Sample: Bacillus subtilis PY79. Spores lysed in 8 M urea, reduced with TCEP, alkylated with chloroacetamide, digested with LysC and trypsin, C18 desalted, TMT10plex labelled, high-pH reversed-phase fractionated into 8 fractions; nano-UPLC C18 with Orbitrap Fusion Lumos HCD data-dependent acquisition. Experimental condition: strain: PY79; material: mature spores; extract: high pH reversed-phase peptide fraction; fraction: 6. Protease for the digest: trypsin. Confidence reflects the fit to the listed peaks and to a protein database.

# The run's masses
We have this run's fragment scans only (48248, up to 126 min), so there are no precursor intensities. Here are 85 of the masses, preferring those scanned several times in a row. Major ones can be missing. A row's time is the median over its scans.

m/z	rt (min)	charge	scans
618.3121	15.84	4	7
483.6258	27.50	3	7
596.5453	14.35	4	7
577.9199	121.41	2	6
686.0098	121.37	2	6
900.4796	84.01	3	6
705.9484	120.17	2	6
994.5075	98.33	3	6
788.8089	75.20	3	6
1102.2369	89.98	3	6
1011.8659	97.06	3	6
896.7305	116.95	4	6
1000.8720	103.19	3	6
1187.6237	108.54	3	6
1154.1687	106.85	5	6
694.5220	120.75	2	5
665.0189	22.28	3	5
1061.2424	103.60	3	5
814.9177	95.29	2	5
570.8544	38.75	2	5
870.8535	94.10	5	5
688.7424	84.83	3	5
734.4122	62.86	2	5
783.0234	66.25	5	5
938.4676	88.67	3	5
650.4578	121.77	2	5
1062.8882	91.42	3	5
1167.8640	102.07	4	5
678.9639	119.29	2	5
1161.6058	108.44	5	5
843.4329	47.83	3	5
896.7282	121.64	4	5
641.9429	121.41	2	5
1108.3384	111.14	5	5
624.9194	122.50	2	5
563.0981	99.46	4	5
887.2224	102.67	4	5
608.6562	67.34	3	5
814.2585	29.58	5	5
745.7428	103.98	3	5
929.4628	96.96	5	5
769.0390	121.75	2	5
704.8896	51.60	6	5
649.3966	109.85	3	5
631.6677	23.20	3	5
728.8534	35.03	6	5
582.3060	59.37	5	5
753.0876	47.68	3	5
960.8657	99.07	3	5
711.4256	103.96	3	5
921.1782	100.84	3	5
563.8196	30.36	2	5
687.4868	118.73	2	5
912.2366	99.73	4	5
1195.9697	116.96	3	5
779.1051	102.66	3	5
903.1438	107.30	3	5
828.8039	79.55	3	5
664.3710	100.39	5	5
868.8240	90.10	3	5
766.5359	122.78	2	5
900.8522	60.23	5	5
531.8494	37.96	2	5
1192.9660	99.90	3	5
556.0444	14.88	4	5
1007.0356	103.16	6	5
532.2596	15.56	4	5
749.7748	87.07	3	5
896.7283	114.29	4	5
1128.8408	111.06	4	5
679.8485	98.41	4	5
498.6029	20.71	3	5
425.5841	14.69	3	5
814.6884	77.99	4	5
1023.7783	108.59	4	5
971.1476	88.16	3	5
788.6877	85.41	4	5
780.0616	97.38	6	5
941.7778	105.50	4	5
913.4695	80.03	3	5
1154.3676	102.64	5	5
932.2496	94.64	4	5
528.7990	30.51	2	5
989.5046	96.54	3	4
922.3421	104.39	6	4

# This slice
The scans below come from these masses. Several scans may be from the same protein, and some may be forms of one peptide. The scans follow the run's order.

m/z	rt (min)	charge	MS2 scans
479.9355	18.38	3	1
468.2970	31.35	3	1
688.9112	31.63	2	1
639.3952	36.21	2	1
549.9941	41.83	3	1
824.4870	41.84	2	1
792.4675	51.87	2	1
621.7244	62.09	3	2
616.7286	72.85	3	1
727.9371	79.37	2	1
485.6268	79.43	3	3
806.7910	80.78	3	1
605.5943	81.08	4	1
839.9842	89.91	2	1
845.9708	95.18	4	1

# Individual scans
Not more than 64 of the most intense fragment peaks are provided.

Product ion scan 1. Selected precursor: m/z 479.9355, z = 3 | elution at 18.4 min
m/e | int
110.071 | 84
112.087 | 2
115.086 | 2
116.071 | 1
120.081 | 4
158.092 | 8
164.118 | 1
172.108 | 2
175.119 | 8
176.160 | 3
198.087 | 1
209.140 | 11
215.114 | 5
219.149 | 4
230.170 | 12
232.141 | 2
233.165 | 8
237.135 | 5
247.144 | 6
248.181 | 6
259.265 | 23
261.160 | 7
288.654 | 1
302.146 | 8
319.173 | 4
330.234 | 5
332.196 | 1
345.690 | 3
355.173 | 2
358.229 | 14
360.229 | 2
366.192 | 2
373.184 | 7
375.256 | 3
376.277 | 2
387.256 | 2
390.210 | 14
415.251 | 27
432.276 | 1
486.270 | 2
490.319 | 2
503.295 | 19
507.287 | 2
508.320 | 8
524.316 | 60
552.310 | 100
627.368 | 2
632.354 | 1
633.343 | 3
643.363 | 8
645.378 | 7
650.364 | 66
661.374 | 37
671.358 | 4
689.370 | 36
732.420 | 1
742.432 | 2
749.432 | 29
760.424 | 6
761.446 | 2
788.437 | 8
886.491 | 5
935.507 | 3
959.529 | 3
Fragment matches: b3 (552.310), Imm-H (110.071), y6 (650.364), a3 (524.316), a4 (661.374), b4 (689.370), y7 (749.432), b2 (415.251), y5 (503.295), b1 (358.229), y4 (390.210), whole tag (230.170), int. HV-CO (209.140), y1 (175.119), y3-NH3 (302.146), b5 (788.437), y1-NH3 (158.092), int. FI-CO (233.165), y4-NH3 (373.184), int. FI (261.160), int. VF (247.144), y8 (886.491), int. HV (237.135), y2-NH3 (215.114), a1 (330.234), Imm-F (120.081), b4-H2O (671.358), y3 (319.173), int. VF-CO (219.149), b6 (935.507), y6-NH3 (633.343), y2 (232.141), Imm-R-NH3 (112.087), int. VFI (360.229), y5-NH3 (486.270), a2 (387.256), int. FIA (332.196)
Sequence: [TMT6plex]-QGHHVFIASGR (99%)

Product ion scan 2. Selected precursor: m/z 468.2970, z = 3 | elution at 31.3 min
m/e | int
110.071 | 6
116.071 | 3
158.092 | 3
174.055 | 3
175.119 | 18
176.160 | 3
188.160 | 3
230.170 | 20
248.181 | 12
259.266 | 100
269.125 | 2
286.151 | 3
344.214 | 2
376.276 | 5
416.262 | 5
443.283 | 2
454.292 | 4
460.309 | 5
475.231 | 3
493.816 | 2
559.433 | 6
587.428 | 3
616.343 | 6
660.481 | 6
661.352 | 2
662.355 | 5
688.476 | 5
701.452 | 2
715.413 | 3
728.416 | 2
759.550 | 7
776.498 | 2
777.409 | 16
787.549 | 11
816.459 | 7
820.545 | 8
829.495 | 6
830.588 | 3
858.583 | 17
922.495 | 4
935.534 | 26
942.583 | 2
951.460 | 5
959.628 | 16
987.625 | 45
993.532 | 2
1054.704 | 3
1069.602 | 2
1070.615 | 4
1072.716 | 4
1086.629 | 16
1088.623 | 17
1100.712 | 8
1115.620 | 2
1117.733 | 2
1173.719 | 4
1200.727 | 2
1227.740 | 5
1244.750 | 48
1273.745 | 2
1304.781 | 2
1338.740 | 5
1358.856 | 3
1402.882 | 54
Fragment matches: precursor (1402.882), b5 (987.625), whole tag (230.170), y1 (175.119), b4 (858.583), a5 (959.628), b3 (787.549), b6 (1100.712), a3 (759.550), y7 (816.459), a1 (559.433), y5 (616.343), a2 (660.481), b2 (688.476), y3 (416.262), a6 (1072.716), y1-NH3 (158.092), b1 (587.428), y6 (715.413), a4 (830.588), y2-NH3 (286.151)
Sequence: [TMT6plex]-K[TMT6plex]TVAELQR (99%)

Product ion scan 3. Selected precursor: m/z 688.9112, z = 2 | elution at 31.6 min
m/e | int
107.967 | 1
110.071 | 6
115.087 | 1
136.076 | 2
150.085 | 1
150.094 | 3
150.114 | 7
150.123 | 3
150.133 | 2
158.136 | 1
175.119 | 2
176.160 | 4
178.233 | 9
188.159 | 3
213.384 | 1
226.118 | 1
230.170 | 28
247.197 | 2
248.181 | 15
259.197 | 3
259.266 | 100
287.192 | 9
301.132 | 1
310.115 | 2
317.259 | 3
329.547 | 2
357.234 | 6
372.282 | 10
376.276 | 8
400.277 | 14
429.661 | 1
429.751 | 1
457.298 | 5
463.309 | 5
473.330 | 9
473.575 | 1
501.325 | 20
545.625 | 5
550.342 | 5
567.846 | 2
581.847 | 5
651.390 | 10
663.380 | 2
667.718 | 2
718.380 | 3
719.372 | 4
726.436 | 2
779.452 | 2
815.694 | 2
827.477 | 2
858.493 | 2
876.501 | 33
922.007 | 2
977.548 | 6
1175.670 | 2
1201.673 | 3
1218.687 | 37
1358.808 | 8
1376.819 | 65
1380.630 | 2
Fragment matches: precursor (1376.819), y6 (876.501), whole tag (230.170), b3 (501.325), b2 (400.277), a2 (372.282), y4 (651.390), a3 (473.330), b1 (287.192), y1 (376.276), y7 (977.548), y3 (550.342), y2 (463.309), a1 (259.197), y5 (779.452), y6-H2O (858.493), b5 (726.436), b6 (827.477), y6-H2O(2+) (429.751)
Sequence: [TMT6plex]-GLTPQTSSK[TMT6plex] (99%)

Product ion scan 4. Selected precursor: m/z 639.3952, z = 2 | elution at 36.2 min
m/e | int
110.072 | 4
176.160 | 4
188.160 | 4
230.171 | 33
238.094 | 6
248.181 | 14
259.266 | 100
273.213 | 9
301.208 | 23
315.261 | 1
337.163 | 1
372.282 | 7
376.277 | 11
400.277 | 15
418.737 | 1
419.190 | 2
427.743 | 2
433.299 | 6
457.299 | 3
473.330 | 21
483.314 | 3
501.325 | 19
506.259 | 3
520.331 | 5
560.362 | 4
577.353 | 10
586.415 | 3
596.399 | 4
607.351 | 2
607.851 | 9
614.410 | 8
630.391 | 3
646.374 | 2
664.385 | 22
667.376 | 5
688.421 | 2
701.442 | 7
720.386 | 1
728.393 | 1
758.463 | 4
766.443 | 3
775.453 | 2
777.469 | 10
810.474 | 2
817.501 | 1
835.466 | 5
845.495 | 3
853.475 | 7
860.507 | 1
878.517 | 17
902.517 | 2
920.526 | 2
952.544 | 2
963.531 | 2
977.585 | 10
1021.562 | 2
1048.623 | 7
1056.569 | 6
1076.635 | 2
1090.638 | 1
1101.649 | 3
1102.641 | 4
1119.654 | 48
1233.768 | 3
Fragment matches: whole tag (230.171), b1 (301.208), y5 (664.385), a3 (473.330), b3 (501.325), y7 (878.517), b2 (400.277), y1 (376.277), y6 (777.469), y8 (977.585), y4 (577.353), a1 (273.213), b4 (614.410), a2 (372.282), b5 (701.442), y2 (433.299), y3 (520.331), b6 (758.463), b4-H2O (596.399), a4 (586.415), b7 (845.495), b3-H2O (483.314), precursor-H2O(2+) (630.391), b8 (902.517), y5-H2O (646.374), a7 (817.501), y7-H2O (860.507)
Sequence: [TMT6plex]-AVTISGSGK[TMT6plex] (99%)

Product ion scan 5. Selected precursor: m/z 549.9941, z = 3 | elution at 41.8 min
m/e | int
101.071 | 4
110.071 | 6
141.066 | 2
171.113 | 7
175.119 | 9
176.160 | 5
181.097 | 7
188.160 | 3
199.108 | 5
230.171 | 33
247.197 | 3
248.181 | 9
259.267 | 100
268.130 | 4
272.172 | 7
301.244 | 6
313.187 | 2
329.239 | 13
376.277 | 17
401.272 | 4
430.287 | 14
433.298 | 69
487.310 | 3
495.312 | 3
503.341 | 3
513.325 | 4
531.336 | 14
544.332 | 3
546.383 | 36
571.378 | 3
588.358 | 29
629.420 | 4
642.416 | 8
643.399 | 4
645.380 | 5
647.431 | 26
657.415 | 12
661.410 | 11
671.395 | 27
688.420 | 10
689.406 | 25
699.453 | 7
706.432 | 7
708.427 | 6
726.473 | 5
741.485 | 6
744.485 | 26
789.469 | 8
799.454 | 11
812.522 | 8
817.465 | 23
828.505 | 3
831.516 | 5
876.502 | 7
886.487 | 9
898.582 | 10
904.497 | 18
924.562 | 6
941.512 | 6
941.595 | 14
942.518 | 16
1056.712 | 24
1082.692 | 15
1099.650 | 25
Fragment matches: y2 (433.298), y3 (546.383), whole tag (230.171), b4 (588.358), b5-H2O (671.395), y5 (744.485), y4 (647.431), b5 (689.406), b6 (817.465), b7 (904.497), y1 (376.277), b3 (531.336), b2 (430.287), b1 (329.239), a5 (661.410), b6-H2O (799.454), b7-H2O (886.487), a6 (789.469), int. LG (171.113), int. PT-H2O (181.097), a7 (876.502), a1 (301.244), y5-H2O (726.473), int. PT (199.108), y6 (831.516), b3-H2O (513.325), Imm-Q (101.071), y4-H2O (629.420), a3 (503.341)
Sequence: [TMT6plex]-VTTGTQSPTLGK[TMT6plex] (99%)

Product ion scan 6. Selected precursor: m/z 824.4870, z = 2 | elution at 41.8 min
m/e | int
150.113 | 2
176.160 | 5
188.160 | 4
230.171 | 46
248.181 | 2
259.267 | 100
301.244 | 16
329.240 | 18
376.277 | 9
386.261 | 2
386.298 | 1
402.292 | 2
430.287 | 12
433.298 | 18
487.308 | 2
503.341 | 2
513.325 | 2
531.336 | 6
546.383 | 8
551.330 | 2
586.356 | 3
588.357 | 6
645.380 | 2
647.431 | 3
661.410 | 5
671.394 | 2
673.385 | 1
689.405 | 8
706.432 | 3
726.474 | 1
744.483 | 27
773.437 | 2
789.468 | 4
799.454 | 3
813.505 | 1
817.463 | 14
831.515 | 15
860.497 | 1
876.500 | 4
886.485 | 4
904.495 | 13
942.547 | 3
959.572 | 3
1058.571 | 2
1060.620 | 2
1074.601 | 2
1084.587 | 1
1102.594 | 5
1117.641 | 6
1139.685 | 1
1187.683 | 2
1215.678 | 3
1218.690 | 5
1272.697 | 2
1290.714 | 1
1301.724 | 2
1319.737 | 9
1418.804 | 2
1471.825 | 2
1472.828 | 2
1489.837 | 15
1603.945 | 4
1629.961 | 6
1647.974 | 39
The same neutral mass as scan 5, in a different charge state and at about the same time. Recurring here: that scan's b6, b7, y1, y2, y3, y4, y5 and y6.
Fragment matches: whole tag (230.171), precursor (1647.974), y5 (744.483), y2 (433.298), b1 (329.240), a1 (301.244), y6 (831.515), b6 (817.463), b7 (904.495), b2 (430.287), y1 (376.277), y11 (1319.737), y3 (546.383), b5 (689.405), y9 (1117.641), b4 (588.357), b3 (531.336), y10 (1218.690), a5 (661.410), b9 (1102.594), a6 (789.468), b7-H2O (886.485), a7 (876.500), b6-H2O (799.454), y4 (647.431), y7-NH3 (942.547), b10 (1215.678), y7 (959.572), b5-H2O (671.394), a3 (503.341), b11 (1272.697), a10 (1187.683), y11-H2O (1301.724), a9 (1074.601), a2 (402.292), y8 (1060.620), b3-H2O (513.325), y5-H2O (726.474), y6-H2O (813.505), b9-H2O (1084.587)
Sequence: [TMT6plex]-VTTGTQSPTLGK[TMT6plex] (99%)

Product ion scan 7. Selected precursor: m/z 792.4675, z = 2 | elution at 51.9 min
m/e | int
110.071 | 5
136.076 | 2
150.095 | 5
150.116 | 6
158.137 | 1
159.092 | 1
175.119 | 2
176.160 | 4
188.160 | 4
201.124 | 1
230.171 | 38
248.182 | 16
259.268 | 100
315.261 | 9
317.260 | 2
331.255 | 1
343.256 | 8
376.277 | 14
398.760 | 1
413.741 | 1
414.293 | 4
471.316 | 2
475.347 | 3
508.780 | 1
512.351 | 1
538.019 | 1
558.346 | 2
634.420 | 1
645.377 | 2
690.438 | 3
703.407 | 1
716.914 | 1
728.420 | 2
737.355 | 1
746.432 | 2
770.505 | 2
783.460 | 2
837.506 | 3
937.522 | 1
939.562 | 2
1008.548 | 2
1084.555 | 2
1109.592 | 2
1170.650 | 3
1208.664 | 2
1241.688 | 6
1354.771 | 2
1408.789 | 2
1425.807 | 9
Fragment matches: whole tag (230.171), y1 (376.277), a1 (315.261), b1 (343.256), b2 (414.293), y5 (690.438), y2 (475.347), y6 (837.506), b6 (746.432), b3 (471.316), b6-H2O (728.420), b4 (558.346), b5 (645.377), precursor-NH3(2+) (783.460)
Sequence: [TMT6plex]-IAGSSTFGGTVK[TMT6plex] picked at isotope +1 (99%)

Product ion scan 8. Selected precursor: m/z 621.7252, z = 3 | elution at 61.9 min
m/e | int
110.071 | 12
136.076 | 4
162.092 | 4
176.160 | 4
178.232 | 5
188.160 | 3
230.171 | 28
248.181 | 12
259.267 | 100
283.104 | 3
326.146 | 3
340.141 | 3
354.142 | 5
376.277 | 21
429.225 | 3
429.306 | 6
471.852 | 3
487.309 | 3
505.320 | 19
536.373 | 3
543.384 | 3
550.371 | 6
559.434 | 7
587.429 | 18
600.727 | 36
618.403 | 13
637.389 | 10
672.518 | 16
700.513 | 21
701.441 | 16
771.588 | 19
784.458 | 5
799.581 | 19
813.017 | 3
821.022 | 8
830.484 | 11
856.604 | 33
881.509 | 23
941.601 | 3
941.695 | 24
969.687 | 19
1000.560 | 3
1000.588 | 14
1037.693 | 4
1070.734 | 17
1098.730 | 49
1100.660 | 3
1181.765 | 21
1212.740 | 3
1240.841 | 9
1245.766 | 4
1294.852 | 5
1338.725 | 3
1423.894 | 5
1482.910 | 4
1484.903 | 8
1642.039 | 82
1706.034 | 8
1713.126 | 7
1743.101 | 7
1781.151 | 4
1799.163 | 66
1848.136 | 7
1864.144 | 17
Fragment matches: b6 (1098.730), b4 (856.604), whole tag (230.171), a5 (941.695), y1 (376.277), b7-CH4SO (1181.765), b2 (700.513), a3 (771.588), b5 (969.687), b3 (799.581), y2 (505.320), b1 (587.429), a6 (1070.734), a2 (672.518), y4-CH4SO (701.441), y7-CH4SO (1000.588), y3 (618.403), y5-CH4SO (830.484), a1 (559.434), b8-CH4SO (1294.852), b9-CH4SO (1423.894), b7 (1245.766), y9-CH4SO (1212.740), y2-H2O (487.309)
Sequence: [TMT6plex]-K[TMT6plex]LVGLEM[Oxidation]IEK[TMT6plex] (99%)

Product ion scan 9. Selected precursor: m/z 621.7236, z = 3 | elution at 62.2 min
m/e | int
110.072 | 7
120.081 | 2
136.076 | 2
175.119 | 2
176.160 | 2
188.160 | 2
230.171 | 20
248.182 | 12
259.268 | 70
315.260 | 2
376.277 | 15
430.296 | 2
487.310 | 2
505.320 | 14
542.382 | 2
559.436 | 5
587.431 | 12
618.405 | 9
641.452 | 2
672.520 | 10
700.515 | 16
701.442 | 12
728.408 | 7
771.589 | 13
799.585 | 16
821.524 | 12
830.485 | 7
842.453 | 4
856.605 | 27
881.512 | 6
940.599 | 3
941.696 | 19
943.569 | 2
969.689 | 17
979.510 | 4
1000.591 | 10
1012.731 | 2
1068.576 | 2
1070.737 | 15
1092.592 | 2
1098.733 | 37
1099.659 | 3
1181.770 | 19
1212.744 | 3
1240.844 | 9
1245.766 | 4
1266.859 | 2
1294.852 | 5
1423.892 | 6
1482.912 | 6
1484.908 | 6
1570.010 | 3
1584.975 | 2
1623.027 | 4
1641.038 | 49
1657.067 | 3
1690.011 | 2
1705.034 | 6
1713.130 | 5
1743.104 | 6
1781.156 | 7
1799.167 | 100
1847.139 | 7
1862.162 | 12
The same precursor as scan 8 and at about the same time. Recurring here: scan 8's b3, b4, b5, b6, b7, y1, y2 and y3.
Fragment matches: b6 (1098.733), b4 (856.605), whole tag (230.171), b7-CH4SO (1181.770), a5 (941.696), b5 (969.689), b3 (799.585), b2 (700.515), y1 (376.277), a6 (1070.737), y2 (505.320), a3 (771.589), b1 (587.431), y4-CH4SO (701.442), y7-CH4SO (1000.591), a2 (672.520), y3 (618.405), y5-CH4SO (830.485), b9-CH4SO (1423.892), a1 (559.436), b8-CH4SO (1294.852), b7 (1245.766), y9-CH4SO (1212.744), y8-CH4SO (1099.659), y6-CH4SO (943.569), y2-H2O (487.310)
Sequence: [TMT6plex]-K[TMT6plex]LVGLEM[Oxidation]IEK[TMT6plex] (99%)

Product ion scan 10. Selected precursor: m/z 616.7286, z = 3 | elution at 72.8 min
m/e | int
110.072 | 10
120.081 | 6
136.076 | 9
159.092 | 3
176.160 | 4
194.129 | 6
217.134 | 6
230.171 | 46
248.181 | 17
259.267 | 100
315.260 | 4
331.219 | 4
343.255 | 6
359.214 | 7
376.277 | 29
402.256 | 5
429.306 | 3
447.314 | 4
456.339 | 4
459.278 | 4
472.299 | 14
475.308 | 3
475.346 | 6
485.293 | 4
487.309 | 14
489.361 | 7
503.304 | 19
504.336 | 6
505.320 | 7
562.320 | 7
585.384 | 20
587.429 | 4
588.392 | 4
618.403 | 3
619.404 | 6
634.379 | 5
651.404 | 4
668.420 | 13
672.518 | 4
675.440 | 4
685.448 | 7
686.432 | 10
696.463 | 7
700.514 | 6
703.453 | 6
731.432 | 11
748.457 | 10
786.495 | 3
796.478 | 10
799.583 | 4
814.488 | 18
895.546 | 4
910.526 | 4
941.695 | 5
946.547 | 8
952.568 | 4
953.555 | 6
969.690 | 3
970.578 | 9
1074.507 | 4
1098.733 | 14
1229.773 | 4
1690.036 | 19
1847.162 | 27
Fragment matches: whole tag (230.171), y1 (376.277), precursor (1847.162), b6 (1098.733), y2-H2O (487.309), y4-H2O (731.432), y2 (505.320), y3+i (619.404), b2 (700.514), a5 (941.695), b1 (587.429), b7 (1229.773), a2 (672.518), b3 (799.583), y3 (618.403), b5 (969.690)
Sequence: [TMT6plex]-K[TMT6plex]LVGLEMIEK[TMT6plex] picked at isotope +1 (99%)

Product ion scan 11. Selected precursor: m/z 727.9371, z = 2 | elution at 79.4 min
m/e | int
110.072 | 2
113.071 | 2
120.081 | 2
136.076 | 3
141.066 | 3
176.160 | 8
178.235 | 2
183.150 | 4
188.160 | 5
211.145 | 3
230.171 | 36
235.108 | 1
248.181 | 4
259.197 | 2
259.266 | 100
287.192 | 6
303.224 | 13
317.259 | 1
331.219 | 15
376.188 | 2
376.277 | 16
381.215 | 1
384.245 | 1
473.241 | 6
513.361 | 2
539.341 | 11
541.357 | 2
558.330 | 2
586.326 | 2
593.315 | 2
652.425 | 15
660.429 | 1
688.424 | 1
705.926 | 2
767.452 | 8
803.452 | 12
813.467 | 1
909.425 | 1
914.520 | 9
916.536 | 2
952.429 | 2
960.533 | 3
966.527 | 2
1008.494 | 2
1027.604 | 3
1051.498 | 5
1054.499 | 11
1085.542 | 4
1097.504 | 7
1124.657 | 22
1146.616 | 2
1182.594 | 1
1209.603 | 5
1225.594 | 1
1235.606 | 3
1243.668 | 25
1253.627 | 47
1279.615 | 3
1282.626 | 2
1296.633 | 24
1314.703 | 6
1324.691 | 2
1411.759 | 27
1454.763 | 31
Fragment matches: whole tag (230.171), y7 (1124.657), y1 (376.277), y3 (652.425), b1 (331.219), a1 (303.224), b5 (803.452), y2 (539.341), y5 (914.520), y4 (767.452), int. PLFD (473.241), y6 (1027.604), Imm-Y (136.076), b6 (916.536), b3 (541.357), Imm-F (120.081), int. LFD (376.188), a3 (513.361), int. PLFDL (586.326), b4 (688.424), a4 (660.429)
Sequence: [TMT6plex]-TPLFDLYK[TMT6plex] (99%)

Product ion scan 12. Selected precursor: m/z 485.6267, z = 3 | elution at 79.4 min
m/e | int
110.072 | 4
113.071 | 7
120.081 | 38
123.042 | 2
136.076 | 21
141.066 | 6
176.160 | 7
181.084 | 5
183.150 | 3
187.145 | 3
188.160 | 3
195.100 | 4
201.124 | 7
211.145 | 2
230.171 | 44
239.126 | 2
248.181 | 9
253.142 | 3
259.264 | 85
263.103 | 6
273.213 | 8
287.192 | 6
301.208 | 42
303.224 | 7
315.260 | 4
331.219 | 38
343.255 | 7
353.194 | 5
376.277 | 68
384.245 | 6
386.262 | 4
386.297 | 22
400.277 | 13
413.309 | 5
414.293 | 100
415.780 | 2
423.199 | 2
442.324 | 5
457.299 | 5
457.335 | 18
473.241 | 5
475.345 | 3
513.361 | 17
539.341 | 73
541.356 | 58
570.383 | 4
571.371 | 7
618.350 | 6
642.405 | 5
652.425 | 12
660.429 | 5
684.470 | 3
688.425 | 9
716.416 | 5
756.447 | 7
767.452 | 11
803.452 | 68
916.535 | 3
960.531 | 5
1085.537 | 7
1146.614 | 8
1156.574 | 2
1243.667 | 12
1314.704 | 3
The same neutral mass as scan 11, at another charge and at about the same time. Recurring here: scan 11's b3, b4, b5, b6, y1, y2, y3 and y4.
Fragment matches: y2 (539.341), b5 (803.452), y1 (376.277), b3 (541.356), whole tag (230.171), Imm-F (120.081), b1 (331.219), Imm-Y (136.076), a3 (513.361), a2 (400.277), y3 (652.425), y4 (767.452), b4 (688.425), a1 (303.224), int. FD (263.103), int. PLFD (473.241), a4 (660.429), b6 (916.535), int. PL-CO (183.150), int. PL (211.145)
Sequence: [TMT6plex]-TPLFDLYK[TMT6plex] (99%)

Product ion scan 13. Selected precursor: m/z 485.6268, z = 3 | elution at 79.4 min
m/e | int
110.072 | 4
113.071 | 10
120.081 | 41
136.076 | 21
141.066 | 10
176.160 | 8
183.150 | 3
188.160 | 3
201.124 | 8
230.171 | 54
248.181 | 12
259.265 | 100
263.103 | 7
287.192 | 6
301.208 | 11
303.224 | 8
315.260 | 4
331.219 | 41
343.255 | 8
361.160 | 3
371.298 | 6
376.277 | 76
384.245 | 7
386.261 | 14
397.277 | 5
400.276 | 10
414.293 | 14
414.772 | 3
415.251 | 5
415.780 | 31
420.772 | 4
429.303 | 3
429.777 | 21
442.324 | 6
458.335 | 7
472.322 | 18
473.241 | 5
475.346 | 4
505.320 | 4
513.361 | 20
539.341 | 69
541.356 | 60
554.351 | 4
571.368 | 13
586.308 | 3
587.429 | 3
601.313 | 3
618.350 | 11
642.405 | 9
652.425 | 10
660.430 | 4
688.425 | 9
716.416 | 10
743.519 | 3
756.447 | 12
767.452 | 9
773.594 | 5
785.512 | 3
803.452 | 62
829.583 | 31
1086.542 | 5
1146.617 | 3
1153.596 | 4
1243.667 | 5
Same precursor as scan 12 and at about the same time. Recurring here: that scan's b1, b3, b4, b5, y1, y2, y3 and y4.
Fragment matches: y1 (376.277), y2 (539.341), b5 (803.452), b3 (541.356), whole tag (230.171), b1 (331.219), Imm-F (120.081), Imm-Y (136.076), a3 (513.361), y3 (652.425), a2 (400.276), b4 (688.425), y4 (767.452), a1 (303.224), int. FD (263.103), int. PLFD (473.241), a4 (660.430)
Sequence: [TMT6plex]-TPLFDLYK[TMT6plex] (99%)

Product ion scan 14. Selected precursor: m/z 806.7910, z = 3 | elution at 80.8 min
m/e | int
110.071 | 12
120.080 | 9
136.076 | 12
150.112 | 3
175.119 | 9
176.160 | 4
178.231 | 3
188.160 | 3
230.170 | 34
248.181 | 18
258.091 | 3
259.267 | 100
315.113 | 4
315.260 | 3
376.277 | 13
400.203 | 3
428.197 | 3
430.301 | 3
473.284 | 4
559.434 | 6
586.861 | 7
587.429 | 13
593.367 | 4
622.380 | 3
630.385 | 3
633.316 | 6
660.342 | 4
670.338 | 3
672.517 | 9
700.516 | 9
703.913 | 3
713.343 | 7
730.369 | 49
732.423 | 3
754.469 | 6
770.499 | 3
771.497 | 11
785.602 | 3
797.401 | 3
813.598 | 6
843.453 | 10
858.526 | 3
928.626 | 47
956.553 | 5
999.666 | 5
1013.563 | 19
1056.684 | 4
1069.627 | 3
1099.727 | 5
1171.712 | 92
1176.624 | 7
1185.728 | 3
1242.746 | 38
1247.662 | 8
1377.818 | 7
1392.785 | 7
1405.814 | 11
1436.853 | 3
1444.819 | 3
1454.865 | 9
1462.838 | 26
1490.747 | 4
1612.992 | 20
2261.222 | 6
Fragment matches: b7 (1171.712), y7 (730.369), b4 (928.626), b8 (1242.746), whole tag (230.170), b10 (1462.838), y10 (1013.563), b1 (587.429), Imm-Y (136.076), b9 (1405.814), y8 (843.453), y1 (175.119), a2 (672.517), b2 (700.516), y12 (1247.662), a9 (1377.818), y7-NH3 (713.343), y11 (1176.624), b3 (813.598), a1 (559.434), y6 (633.316), b5 (999.666), int. PC[Carbamidomethyl]G (315.113), b6 (1056.684), y15 (1490.747), y5 (473.284), a3 (785.602), int. PC[Carbamidomethyl] (258.091), b10-H2O (1444.819), int. IPC[Carbamidomethyl]G (428.197)
Sequence: [TMT6plex]-K[TMT6plex]IIDAGDAYGLIPC[Carbamidomethyl]GLGAR (99%)

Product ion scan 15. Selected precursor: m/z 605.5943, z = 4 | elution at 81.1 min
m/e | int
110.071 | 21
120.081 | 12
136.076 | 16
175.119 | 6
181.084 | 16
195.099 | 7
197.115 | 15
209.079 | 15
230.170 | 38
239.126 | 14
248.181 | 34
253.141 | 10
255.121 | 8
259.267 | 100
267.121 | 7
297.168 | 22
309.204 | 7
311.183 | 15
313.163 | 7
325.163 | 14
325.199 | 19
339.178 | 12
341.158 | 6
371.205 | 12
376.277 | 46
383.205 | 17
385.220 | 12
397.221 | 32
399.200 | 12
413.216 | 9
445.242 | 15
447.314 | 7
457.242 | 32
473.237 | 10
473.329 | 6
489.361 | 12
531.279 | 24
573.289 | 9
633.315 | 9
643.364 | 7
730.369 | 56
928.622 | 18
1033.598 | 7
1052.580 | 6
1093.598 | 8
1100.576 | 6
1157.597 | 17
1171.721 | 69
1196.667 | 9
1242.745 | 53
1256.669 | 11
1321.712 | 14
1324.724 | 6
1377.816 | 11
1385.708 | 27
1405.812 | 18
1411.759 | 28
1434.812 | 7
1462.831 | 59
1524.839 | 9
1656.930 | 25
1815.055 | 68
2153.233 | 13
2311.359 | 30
Fragment matches: b7 (1171.721), b10 (1462.831), y7 (730.369), b8 (1242.745), whole tag (230.170), b4 (928.622), b9 (1405.812), Imm-Y (136.076), a9 (1377.816), y6 (633.315), y1 (175.119)
Sequence: [TMT6plex]-K[TMT6plex]IIDAGDAYGLIPC[Carbamidomethyl]GLGAR picked at isotope +1 (85%); else another sequence or form (15%)

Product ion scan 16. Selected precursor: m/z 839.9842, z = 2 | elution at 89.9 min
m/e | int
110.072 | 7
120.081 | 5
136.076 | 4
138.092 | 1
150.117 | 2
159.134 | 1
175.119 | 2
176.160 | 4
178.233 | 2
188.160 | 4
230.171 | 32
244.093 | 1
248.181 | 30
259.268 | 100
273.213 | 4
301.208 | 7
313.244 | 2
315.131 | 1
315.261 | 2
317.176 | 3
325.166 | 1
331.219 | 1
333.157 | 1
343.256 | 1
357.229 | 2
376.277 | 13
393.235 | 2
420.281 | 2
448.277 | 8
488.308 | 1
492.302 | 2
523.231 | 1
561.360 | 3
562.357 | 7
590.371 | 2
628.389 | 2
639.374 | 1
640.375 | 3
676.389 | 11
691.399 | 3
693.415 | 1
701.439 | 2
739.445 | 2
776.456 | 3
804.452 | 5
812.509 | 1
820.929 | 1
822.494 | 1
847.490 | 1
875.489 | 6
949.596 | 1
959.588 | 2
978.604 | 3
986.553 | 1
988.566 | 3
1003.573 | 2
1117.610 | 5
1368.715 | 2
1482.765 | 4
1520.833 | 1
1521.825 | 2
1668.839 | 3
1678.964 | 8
Fragment matches: whole tag (230.171), y1 (376.277), b4 (676.389), precursor (1678.964), b2 (448.277), b1 (301.208), y2 (562.357), b6 (875.489), Imm-F (120.081), b8 (1117.610), b5 (804.452), a1 (273.213), b7 (988.566), y3 (691.399), b3 (561.360), a5 (776.456), y6 (1003.573), a2 (420.281), a6 (847.490), int. DQA (315.131), y6-NH3 (986.553)
Sequence: [TMT6plex]-AFIDQALEWK[TMT6plex] (99%)

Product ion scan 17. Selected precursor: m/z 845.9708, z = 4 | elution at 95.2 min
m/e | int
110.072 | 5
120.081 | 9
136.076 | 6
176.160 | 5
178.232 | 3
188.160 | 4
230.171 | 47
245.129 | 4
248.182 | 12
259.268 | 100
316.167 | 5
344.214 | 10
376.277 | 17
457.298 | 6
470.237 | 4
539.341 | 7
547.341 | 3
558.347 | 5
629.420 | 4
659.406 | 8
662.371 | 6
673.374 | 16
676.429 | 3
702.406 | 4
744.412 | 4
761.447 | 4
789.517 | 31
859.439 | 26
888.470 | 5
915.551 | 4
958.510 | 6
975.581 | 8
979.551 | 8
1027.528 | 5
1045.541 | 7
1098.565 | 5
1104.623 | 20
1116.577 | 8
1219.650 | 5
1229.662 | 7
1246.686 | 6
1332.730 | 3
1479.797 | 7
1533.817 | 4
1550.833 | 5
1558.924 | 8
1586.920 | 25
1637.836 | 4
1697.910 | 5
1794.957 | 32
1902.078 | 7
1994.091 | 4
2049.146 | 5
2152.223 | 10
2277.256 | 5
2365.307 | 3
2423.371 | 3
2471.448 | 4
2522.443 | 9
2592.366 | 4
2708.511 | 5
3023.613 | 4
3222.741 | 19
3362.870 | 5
Fragment matches: whole tag (230.171), y14 (1794.957), y5 (789.517), b6 (859.439), b11 (1586.920), y8 (1104.623), y1 (376.277), b4 (673.374), b1 (344.214), y15 (2152.223), y19 (2522.443), Imm-F (120.081), y7 (975.581), a11 (1558.924), y4-NH3 (659.406), b9 (1116.577), b10 (1229.662), b8 (1045.541), b14 (1902.078), y11 (1479.797), b7 (958.510), b2 (457.298), b17 (2277.256), y9 (1219.650), int. PFA (316.167), y12 (1550.833), b15 (2049.146), b8-H2O (1027.528), b9-H2O (1098.565), y21 (2708.511), y13 (1697.910), b3 (558.347), b20 (2592.366), b5 (744.412), int. PF (245.129), int. SALK[TMT6plex] (629.420), y12-NH3 (1533.817), y4 (676.429), y18 (2423.371), y10 (1332.730)
Sequence: [TMT6plex]-NLTDADVSALK[TMT6plex]PFAFIDEADISGRK[TMT6plex] (99%)

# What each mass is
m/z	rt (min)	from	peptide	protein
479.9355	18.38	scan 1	[TMT6plex]-QGHHVFIASGR	ykrA
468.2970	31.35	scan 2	[TMT6plex]-K[TMT6plex]TVAELQR	ykrA
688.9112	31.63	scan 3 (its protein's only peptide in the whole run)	[TMT6plex]-GLTPQTSSK[TMT6plex]	qoxC (rests on one peptide)
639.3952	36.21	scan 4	[TMT6plex]-AVTISGSGK[TMT6plex]	yhbE
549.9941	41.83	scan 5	[TMT6plex]-VTTGTQSPTLGK[TMT6plex]	gcvT
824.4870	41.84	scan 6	[TMT6plex]-VTTGTQSPTLGK[TMT6plex]	gcvT
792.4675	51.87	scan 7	[TMT6plex]-IAGSSTFGGTVK[TMT6plex] picked at isotope +1	yhbE
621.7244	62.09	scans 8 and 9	[TMT6plex]-K[TMT6plex]LVGLEM[Oxidation]IEK[TMT6plex]	gcvT
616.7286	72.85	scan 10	[TMT6plex]-K[TMT6plex]LVGLEMIEK[TMT6plex] picked at isotope +1	gcvT
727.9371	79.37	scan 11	[TMT6plex]-TPLFDLYK[TMT6plex]	gcvT
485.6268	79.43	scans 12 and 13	[TMT6plex]-TPLFDLYK[TMT6plex]	gcvT
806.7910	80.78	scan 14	[TMT6plex]-K[TMT6plex]IIDAGDAYGLIPC[Carbamidomethyl]GLGAR	gcvT
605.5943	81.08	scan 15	[TMT6plex]-K[TMT6plex]IIDAGDAYGLIPC[Carbamidomethyl]GLGAR picked at isotope +1	gcvT
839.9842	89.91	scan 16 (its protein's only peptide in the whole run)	[TMT6plex]-AFIDQALEWK[TMT6plex]	rqcP2 (rests on one peptide)
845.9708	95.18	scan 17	[TMT6plex]-NLTDADVSALK[TMT6plex]PFAFIDEADISGRK[TMT6plex]	gcvT

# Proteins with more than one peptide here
- Scans 1 and 2: 2 peptides of Putative phosphatase YkrA (ykrA, Q45494). These scans cover residues 27-45 of its 257 residues.
- Scans 4 and 7: 2 peptides of Uncharacterized protein YhbE (yhbE, P39132). These scans cover residues 56-64 and 93-104 of its 237 residues.
- Scans 5, 6, 8, 9, 10, 11, 12, 13, 14, 15 and 17: 5 peptides of Aminomethyltransferase (gcvT, P54378). These scans cover residues 5-12, 157-181, 210-228, 284-293 and 312-323 of its 362 residues.